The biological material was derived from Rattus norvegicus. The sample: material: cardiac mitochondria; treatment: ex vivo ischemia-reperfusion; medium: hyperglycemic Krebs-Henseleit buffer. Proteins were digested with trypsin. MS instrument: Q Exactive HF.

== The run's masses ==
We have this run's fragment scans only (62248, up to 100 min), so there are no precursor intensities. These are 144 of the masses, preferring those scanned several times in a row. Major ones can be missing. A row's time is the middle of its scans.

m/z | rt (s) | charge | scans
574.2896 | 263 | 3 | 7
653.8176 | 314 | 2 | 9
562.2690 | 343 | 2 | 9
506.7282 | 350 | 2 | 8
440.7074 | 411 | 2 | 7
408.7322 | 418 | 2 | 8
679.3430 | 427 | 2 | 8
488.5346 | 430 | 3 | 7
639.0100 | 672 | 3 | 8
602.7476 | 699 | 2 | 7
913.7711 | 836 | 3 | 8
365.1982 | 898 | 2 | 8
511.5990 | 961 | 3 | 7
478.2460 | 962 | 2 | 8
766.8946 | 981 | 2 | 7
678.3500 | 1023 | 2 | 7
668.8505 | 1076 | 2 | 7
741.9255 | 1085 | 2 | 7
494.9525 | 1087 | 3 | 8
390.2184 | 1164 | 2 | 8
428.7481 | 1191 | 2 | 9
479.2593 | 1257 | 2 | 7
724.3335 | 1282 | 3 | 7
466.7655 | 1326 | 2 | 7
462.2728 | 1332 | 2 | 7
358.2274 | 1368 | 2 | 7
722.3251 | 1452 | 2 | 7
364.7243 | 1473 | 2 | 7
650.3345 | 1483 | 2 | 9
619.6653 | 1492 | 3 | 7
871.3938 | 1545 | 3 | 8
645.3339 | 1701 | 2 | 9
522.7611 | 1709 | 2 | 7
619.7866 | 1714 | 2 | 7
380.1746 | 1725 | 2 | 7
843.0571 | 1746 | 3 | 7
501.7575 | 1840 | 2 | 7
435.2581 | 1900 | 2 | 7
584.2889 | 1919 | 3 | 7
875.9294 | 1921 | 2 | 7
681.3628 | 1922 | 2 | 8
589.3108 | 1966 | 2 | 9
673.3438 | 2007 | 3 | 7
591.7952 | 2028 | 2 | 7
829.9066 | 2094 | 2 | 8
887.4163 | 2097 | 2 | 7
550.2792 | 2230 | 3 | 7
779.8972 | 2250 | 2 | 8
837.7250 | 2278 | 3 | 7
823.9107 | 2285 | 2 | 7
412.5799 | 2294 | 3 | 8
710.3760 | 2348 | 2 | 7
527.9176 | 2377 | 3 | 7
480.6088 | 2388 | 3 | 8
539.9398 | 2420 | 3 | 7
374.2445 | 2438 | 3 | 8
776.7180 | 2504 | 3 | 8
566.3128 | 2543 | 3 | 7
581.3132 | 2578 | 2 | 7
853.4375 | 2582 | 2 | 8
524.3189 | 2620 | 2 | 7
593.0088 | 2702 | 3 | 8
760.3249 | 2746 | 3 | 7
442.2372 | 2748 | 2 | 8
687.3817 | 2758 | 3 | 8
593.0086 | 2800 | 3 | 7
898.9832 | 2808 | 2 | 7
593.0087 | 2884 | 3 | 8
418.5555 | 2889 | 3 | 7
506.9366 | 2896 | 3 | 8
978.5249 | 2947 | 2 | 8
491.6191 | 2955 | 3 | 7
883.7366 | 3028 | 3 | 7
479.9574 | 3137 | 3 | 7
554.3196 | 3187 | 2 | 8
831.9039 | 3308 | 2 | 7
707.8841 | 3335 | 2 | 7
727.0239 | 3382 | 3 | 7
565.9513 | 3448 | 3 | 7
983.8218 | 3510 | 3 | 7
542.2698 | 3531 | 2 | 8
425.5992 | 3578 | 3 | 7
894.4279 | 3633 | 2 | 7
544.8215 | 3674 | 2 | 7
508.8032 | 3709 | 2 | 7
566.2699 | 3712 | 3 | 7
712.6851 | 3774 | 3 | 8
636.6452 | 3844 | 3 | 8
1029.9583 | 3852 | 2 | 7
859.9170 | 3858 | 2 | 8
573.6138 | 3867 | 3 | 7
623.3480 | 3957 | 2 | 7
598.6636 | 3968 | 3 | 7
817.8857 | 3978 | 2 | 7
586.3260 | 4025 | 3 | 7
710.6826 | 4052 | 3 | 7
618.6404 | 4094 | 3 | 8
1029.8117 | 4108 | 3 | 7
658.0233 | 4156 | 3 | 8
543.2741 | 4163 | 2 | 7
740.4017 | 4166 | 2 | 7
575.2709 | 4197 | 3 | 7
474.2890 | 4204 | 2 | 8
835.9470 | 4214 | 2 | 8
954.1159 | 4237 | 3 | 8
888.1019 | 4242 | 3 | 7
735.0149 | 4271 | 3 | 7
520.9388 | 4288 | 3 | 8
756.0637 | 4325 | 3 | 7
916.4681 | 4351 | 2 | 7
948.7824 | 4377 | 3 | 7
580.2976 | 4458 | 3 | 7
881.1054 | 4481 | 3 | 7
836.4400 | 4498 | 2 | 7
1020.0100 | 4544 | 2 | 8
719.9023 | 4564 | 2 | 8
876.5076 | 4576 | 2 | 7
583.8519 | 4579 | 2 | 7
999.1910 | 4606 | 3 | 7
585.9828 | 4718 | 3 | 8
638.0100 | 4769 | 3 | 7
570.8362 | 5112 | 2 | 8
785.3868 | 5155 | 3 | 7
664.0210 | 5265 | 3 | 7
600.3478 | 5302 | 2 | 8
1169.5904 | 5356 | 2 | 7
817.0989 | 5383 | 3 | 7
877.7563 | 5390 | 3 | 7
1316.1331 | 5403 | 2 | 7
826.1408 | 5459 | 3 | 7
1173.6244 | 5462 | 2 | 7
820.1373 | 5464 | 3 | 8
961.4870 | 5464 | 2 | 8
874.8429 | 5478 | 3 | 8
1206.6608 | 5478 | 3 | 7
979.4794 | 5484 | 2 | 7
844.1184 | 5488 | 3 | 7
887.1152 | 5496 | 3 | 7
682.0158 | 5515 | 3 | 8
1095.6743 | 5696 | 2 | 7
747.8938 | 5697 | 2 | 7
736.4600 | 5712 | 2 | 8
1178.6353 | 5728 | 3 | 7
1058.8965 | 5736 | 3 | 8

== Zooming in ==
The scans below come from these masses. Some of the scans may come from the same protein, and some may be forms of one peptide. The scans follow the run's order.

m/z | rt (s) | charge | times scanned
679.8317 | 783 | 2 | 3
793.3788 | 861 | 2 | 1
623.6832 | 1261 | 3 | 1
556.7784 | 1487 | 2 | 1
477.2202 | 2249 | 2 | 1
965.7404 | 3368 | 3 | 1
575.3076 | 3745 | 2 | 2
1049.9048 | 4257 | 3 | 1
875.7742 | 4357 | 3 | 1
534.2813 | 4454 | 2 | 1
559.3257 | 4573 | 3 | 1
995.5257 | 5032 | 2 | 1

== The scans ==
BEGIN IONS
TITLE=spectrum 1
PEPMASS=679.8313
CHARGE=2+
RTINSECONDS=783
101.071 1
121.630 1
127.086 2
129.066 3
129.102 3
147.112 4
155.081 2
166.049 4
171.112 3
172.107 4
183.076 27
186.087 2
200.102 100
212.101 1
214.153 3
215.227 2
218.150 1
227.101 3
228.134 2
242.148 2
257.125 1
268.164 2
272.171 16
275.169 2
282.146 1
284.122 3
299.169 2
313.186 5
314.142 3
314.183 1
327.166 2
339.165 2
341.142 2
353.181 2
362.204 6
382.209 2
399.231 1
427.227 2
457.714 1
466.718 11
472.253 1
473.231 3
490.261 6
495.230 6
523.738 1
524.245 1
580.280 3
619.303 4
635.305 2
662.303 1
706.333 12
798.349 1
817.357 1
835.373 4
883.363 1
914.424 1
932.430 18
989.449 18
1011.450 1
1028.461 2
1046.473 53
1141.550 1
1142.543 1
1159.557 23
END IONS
Interpreted peaks: 101.071 (imm(Q)), 127.086 (int. GP-CO), 129.066 (int. GA), 129.102 (y_1-H2O), 147.112 (y_1), 155.081 (int. GP), 171.112 (int. IG), 172.107 (a_2), 183.076 (b_2-NH3), 200.102 (b_2), 212.101 (int. GGP), 214.153 (int. QI-CO), 218.150 (y_2), 227.101 (int. PE), 228.134 (int. IGG), 242.148 (int. QI), 275.169 (y_3), 284.122 (int. GPE), 299.169 (int. QIG), 313.186 (b_3), 341.142 (int. GGPE), 353.181 (b_4-NH3), 362.204 (y_4), 399.231 (a_5), 427.227 (b_5), 457.714 (y_9-H2O^2), 466.718 (y_9^2), 472.253 (y_5-H2O), 473.231 (y_5-NH3), 490.261 (y_5), 495.230 (y_10^2), 523.738 (y_11^2), 580.280 (y_12^2), 619.303 (y_6), 706.333 (y_7), 817.357 (y_8-H2O), 835.373 (y_8), 914.424 (y_9-H2O), 932.430 (y_9), 989.449 (y_10), 1028.461 (y_11-H2O), 1046.473 (y_11), 1141.550 (y_12-H2O), 1142.543 (y_12-H2O+i), 1159.557 (y_12)
Interpretation: AQIGGPESEQSGAK - 99%
Source protein: Heat shock protein beta-1 (Hspb1, P42930)

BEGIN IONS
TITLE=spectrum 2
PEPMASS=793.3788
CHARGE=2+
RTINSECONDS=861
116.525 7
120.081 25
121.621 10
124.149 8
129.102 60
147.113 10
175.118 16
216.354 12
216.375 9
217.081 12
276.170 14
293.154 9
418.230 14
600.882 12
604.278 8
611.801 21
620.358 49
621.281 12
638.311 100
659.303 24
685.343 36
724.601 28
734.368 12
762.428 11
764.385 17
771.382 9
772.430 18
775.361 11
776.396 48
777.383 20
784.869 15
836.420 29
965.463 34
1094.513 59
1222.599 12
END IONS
Interpreted peaks: 120.081 (imm(F)), 175.118 (y_1), 217.081 (b_2), 276.170 (int. FK), 611.801 (y_10^2), 620.358 (y_5), 621.281 (b_5), 685.343 (y_11^2), 784.869 (precursor-NH3^2), 836.420 (y_7), 965.463 (y_8), 1094.513 (y_9), 1222.599 (y_10)
Interpretation: TDFKEESEPGYKR - 99%
Source protein: Glutamine--tRNA ligase (Qars1, Q66H61)

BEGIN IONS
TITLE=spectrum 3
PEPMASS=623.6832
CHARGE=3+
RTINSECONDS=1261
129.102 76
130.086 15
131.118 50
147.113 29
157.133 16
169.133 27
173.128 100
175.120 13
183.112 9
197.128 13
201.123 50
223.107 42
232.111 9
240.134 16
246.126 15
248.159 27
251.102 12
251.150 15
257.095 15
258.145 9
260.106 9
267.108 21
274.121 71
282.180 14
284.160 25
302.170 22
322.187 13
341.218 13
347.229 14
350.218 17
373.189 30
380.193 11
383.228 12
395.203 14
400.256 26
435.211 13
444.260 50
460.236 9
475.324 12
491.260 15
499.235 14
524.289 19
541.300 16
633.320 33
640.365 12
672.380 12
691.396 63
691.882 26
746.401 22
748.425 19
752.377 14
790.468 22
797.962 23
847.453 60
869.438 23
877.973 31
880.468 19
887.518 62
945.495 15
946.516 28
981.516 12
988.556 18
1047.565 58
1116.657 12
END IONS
Interpreted peaks: 129.102 (y_1-H2O), 130.086 (y_1-NH3), 147.113 (y_1), 240.134 (y_4^2), 251.150 (b_2), 350.218 (b_3)
Interpretation: HLVSAVTALPGASVSM[+15.9949]GKK - 90%
Source protein: Placental lactogen I alpha (Prl3d2, Q1KZH8)
Apparently also in the isolation window: TVTVTLGDEKGK/2 at m/z 624.34, with 201.123 (b_2), 302.170 (b_3), 633.320 (y_6), 746.401 (y_7), 847.453 (y_8), 946.516 (y_9), 1047.565 (y_10)

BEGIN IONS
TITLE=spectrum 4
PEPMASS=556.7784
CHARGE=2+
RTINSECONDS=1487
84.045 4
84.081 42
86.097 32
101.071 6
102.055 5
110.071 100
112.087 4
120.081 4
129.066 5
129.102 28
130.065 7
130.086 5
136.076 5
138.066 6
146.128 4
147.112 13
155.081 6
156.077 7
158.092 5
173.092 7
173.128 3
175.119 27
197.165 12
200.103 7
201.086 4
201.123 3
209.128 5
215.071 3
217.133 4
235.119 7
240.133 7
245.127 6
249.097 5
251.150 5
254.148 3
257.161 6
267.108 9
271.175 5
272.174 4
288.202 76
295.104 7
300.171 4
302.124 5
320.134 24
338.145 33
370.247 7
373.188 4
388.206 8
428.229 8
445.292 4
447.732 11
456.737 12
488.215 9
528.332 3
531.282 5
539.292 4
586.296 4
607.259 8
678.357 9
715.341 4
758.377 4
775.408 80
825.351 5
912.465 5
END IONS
Interpreted peaks: 84.045 (imm(E-H2O)), 86.097 (imm(L/I)), 101.071 (imm(Q)), 102.055 (imm(E)), 110.071 (imm(H)), 112.087 (imm(R-NH3)), 120.081 (imm(F)), 158.092 (y_1-NH3), 173.092 (a_2), 175.119 (y_1), 201.086 (b_2), 217.133 (int. PF-CO), 235.119 (int. HP), 245.127 (int. PF), 249.097 (int. EH-H2O), 267.108 (int. EH), 271.175 (y_2-NH3), 288.202 (y_2), 320.134 (b_3-H2O), 338.145 (b_3), 373.188 (int. PFQ), 388.206 (y_6^2), 447.732 (y_7-H2O^2), 456.737 (y_7^2), 488.215 (int. PFQD), 531.282 (y_4), 678.357 (y_5), 758.377 (y_6-NH3), 775.408 (y_6), 825.351 (b_7), 912.465 (y_7)
Interpretation: AEHPFQDLR - 99%
Source protein: Gamma-sarcoglycan (Sgcg, Q5XID6)

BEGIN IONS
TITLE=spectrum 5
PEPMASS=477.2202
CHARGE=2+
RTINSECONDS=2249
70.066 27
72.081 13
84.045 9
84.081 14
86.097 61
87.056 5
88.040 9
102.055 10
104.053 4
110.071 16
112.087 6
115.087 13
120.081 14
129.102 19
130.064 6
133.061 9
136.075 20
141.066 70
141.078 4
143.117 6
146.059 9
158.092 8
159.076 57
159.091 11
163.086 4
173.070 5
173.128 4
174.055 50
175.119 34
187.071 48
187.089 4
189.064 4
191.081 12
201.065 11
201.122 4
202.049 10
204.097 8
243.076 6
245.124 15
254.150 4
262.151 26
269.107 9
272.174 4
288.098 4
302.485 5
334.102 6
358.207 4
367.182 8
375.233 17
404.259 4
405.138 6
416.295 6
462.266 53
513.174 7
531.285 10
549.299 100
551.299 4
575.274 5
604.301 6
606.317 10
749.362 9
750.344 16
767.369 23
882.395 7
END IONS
Interpreted peaks: 72.081 (imm(V)), 88.040 (imm(D)), 104.053 (imm(M)), 112.087 (imm(R-NH3)), 141.066 (b_2-H2O), 158.092 (y_1-NH3), 159.076 (b_2), 175.119 (y_1), 245.124 (y_2-NH3), 262.151 (y_2), 531.285 (y_5-H2O), 549.299 (y_5), 882.395 (y_8)
Interpretation: ASDMVSTSR - 65%
Source protein: 26S proteasome non-ATPase regulatory subunit 12 (Psmd12, Q5XIC6), if the peptide is right

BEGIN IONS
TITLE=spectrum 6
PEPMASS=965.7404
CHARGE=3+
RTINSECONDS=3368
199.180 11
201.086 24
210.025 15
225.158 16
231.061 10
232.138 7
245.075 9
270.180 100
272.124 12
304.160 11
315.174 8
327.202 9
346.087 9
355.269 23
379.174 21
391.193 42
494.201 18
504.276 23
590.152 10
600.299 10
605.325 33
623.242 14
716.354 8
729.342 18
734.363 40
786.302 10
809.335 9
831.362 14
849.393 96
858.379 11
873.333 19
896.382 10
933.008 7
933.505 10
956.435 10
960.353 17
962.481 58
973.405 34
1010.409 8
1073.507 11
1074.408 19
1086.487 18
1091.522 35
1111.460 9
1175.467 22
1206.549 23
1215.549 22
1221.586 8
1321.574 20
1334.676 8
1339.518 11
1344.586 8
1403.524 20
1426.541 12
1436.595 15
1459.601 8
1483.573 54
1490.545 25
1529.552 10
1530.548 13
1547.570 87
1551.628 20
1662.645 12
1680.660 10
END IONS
Interpreted peaks: 201.086 (b_2), 231.061 (int. DD), 245.075 (int. ED), 272.124 (b_3), 304.160 (y_2), 346.087 (int. DDD), 391.193 (y_3), 504.276 (y_4), 600.299 (b_6), 605.325 (y_5), 716.354 (y_6-H2O), 729.342 (b_7), 734.363 (y_6), 849.393 (y_7), 858.379 (b_8), 962.481 (y_8), 973.405 (b_9), 1010.409 (y_17-H2O^2), 1073.507 (y_9-H2O), 1086.487 (b_10), 1091.522 (y_9), 1175.467 (y_20-NH3^2), 1206.549 (y_10), 1215.549 (b_11), 1321.574 (y_11), 1344.586 (b_12), 1436.595 (y_12), 1459.601 (b_13), 1551.628 (y_13), 1662.645 (y_14-H2O), 1680.660 (y_14)
Interpretation: AEAEKAEEDLEEDDDDELDETLSER - 99%
Source protein: Mitochondrial import receptor subunit TOM22 homolog (Tomm22, Q75Q41)
Apparently also in the isolation window: VGLIGSC[+125.0477]TNSSYEDM[+15.9949]GR/2 at m/z 965.42, with 232.138 (y_2), 270.180 (b_3), 379.174 (y_3), 494.201 (y_4), 623.242 (y_5), 786.302 (y_6), 873.333 (y_7), 1074.408 (y_9), 1403.524 (y_11), 1490.545 (y_12), 1547.570 (y_13)

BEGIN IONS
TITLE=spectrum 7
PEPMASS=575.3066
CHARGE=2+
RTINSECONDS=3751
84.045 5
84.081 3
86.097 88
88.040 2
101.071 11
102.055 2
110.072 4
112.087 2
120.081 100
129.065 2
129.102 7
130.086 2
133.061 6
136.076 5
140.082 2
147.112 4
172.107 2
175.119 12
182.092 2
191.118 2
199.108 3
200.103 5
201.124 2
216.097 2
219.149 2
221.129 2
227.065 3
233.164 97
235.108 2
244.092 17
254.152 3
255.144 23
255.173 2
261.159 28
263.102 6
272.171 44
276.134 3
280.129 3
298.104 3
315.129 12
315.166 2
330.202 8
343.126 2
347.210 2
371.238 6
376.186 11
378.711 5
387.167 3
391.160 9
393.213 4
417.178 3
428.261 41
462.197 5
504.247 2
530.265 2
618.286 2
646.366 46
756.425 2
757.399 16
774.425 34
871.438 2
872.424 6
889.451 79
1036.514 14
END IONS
Interpreted peaks: 84.045 (imm(Q-NH3)), 86.097 (imm(L/I)), 88.040 (imm(D)), 101.071 (imm(Q)), 112.087 (imm(R-NH3)), 120.081 (imm(F)), 172.107 (int. QA-CO), 175.119 (y_1), 200.103 (int. QA), 216.097 (int. DQ-CO), 233.164 (a_2), 235.108 (int. FD-CO), 244.092 (int. DQ), 254.152 (int. GVP), 255.144 (y_2-NH3), 261.159 (b_2), 263.102 (int. FD), 272.171 (y_2), 276.134 (int. AFG), 315.129 (int. DQA), 371.238 (y_3), 376.186 (b_3), 391.160 (int. FDQ), 428.261 (y_4), 462.197 (int. FDQA), 504.247 (b_4), 646.366 (y_6), 757.399 (y_7-NH3), 774.425 (y_7), 871.438 (y_8-H2O), 872.424 (y_8-NH3), 889.451 (y_8), 1036.514 (y_9)
Interpretation: LFDQAFGVPR - 99%
Source protein: Heat shock protein beta-1 (Hspb1, P42930)

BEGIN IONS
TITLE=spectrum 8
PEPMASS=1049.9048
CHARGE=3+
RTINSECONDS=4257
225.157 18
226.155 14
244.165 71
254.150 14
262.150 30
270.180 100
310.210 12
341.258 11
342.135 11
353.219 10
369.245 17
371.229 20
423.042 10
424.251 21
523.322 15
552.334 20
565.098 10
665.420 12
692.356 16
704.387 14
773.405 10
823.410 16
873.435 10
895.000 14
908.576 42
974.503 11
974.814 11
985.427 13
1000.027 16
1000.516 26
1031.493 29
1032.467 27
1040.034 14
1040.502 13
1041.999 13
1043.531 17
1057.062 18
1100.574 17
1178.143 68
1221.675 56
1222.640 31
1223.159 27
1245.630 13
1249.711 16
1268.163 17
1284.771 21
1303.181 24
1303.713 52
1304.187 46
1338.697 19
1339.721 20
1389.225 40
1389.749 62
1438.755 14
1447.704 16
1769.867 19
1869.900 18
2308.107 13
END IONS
Interpreted peaks: 244.165 (y_2), 270.180 (b_3), 310.210 (int. PVL), 369.245 (b_4), 523.322 (b_6-H2O), 552.334 (int. PVLLE), 665.420 (int. PVLLEI), 704.387 (b_7), 773.405 (b_8-H2O), 895.000 (y_16^2), 908.576 (y_8), 1178.143 (y_22^2), 1221.675 (y_23^2), 1249.711 (y_11), 1303.181 (y_24^2), 1338.697 (y_25^2), 1389.225 (y_26^2), 1438.755 (y_27^2)
Interpretation: GIVVTAYSPLGSPDRPSAKPEDPVLLEIPK via the M+2 peak - 90%
Source protein: aldose reductase (rCG_27939, A6IEL9)

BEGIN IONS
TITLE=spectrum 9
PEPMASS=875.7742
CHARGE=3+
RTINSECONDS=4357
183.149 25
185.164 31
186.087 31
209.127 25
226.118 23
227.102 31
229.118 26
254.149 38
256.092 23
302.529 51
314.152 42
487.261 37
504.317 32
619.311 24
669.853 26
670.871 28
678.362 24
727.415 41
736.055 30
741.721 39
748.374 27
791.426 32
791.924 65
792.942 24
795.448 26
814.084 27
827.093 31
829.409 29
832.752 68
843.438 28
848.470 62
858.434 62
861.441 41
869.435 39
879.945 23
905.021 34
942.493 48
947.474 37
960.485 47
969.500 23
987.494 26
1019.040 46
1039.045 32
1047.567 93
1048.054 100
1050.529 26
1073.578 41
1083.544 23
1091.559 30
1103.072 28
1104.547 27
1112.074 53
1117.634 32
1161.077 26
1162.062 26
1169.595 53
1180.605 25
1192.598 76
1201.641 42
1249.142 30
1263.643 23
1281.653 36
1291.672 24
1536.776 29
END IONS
Interpreted peaks: 186.087 (b_3), 670.871 (y_11^2), 727.415 (y_12^2), 791.924 (y_13^2), 832.752 (y_21^3), 848.470 (y_14^2), 869.435 (precursor-H2O^3), 905.021 (y_15^2), 1019.040 (y_16^2), 1039.045 (y_17-NH3^2), 1047.567 (y_17^2), 1103.072 (y_18-H2O^2), 1112.074 (y_18^2), 1161.077 (y_19-NH3^2), 1169.595 (y_19^2)
Interpretation: GAGTDEGC[+125.0477]LIEILASRNPEEIRR via the M+1 peak - 90%
Source protein: Annexin A4 (Anxa4, P55260)

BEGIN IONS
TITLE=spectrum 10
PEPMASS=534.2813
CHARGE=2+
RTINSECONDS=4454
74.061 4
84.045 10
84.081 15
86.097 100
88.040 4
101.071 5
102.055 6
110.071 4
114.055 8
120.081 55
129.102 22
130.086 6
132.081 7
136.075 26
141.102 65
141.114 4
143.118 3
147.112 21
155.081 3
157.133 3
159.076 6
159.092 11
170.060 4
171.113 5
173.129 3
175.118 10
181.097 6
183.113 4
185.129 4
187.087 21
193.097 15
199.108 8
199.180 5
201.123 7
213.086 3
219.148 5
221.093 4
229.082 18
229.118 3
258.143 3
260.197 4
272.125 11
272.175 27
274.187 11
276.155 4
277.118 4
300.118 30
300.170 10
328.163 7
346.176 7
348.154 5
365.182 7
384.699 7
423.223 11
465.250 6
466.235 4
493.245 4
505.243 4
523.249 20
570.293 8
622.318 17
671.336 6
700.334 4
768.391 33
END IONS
Interpreted peaks: 74.061 (imm(T)), 84.045 (imm(E-H2O)), 84.081 (imm(K-NH3)), 86.097 (imm(L/I)), 102.055 (imm(E)), 120.081 (imm(F)), 129.102 (y_1-H2O), 130.086 (y_1-NH3), 147.112 (y_1), 159.092 (imm(W)), 258.143 (y_2-H2O), 272.175 (a_2), 276.155 (y_2), 300.170 (b_2), 328.163 (int. PTF-H2O), 346.176 (int. PTF), 384.699 (y_6^2), 423.223 (y_3), 493.245 (int. PTFF), 570.293 (y_4), 671.336 (y_5), 768.391 (y_6)
Interpretation: LWPTFFEK - 99%
Source protein: aldose reductase (rCG_27939, A6IEL9)

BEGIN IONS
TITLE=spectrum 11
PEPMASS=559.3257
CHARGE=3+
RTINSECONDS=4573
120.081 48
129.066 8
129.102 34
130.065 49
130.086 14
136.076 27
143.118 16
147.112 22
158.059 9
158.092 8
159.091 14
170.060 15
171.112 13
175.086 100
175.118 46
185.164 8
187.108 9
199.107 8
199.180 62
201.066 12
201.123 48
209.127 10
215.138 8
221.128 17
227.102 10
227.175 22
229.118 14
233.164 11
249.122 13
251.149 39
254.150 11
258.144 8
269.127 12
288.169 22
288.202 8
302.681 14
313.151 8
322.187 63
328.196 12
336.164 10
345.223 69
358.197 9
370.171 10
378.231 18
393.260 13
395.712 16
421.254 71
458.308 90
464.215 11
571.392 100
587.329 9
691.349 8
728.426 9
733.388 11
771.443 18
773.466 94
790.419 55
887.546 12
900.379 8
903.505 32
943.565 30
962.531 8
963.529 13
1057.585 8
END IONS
Interpreted peaks: no ion series assigned
Interpretation: no peptide assigned

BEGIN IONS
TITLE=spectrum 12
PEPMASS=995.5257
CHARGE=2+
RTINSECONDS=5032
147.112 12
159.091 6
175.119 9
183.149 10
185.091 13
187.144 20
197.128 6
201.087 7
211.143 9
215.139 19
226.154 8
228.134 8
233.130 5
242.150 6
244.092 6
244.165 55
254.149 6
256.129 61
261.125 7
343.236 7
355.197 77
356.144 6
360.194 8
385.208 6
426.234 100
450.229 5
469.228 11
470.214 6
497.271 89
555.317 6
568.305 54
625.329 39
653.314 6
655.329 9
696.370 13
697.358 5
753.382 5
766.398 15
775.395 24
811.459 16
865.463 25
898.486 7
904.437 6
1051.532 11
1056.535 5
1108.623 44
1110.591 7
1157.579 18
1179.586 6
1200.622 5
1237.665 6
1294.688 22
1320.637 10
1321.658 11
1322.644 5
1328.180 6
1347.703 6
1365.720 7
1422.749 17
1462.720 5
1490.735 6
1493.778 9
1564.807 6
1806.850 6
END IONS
Interpreted peaks: 147.112 (y_1), 183.149 (int. PL-CO), 185.091 (b_2), 197.128 (int. VP), 211.143 (int. PL), 226.154 (y_2-H2O), 228.134 (a_3), 242.150 (int. AAV), 244.165 (y_2), 256.129 (b_3), 343.236 (y_3), 355.197 (b_4), 356.144 (int. PEE), 426.234 (b_5), 469.228 (int. PEEL), 497.271 (b_6), 568.305 (b_7), 625.329 (b_8), 653.314 (int. PLSPEE), 696.370 (b_9), 753.382 (b_10), 811.459 (y_7), 898.486 (y_8), 1108.623 (y_10), 1179.586 (b_14), 1237.665 (y_11), 1294.688 (y_12), 1347.703 (y_13-H2O), 1365.720 (y_13), 1422.749 (y_14), 1493.778 (y_15), 1564.807 (y_16)
Interpretation: [+42.0106]-AAAVAAAGAGEPLSPEELVPK - 99%
Source protein: Mitochondrial import receptor subunit TOM22 homolog (Tomm22, Q75Q41)

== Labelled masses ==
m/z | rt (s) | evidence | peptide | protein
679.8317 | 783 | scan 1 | AQIGGPESEQSGAK | Hspb1
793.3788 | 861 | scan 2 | TDFKEESEPGYKR | Qars1
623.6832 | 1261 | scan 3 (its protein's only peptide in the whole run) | HLVSAVTALPGASVSM[+15.9949]GKK | Prl3d2 (rests on one peptide)
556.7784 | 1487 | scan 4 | AEHPFQDLR | Sgcg
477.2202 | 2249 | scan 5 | ASDMVSTSR (uncertain) | Psmd12, if the peptide is right
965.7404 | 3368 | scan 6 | AEAEKAEEDLEEDDDDELDETLSER | Tomm22
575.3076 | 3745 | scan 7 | LFDQAFGVPR | Hspb1
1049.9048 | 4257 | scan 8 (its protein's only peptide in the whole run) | GIVVTAYSPLGSPDRPSAKPEDPVLLEIPK via the M+2 peak | aldose reductase (A6IEL9) (rests on one peptide)
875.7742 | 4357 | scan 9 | GAGTDEGC[+125.0477]LIEILASRNPEEIRR via the M+1 peak | Anxa4
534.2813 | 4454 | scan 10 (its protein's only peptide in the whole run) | LWPTFFEK | aldose reductase (A6IEL9) (rests on one peptide)
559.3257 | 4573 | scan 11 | not assigned | -
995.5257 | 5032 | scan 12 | [+42.0106]-AAAVAAAGAGEPLSPEELVPK | Tomm22

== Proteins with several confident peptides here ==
- Scans 1 and 7: 2 peptides of Heat shock protein beta-1 (Hspb1, P42930). These scans cover residues 29-38 and 193-206 of its 206 residues.
- Scans 6 and 12: 2 peptides of Mitochondrial import receptor subunit TOM22 homolog (Tomm22, Q75Q41). These scans cover residues 2-47 of its 142 residues.
- Scans 8 and 10: 2 peptides of aldose reductase (rCG_27939, A6IEL9). These scans cover residues 51-58 and 176-205 of its 288 residues.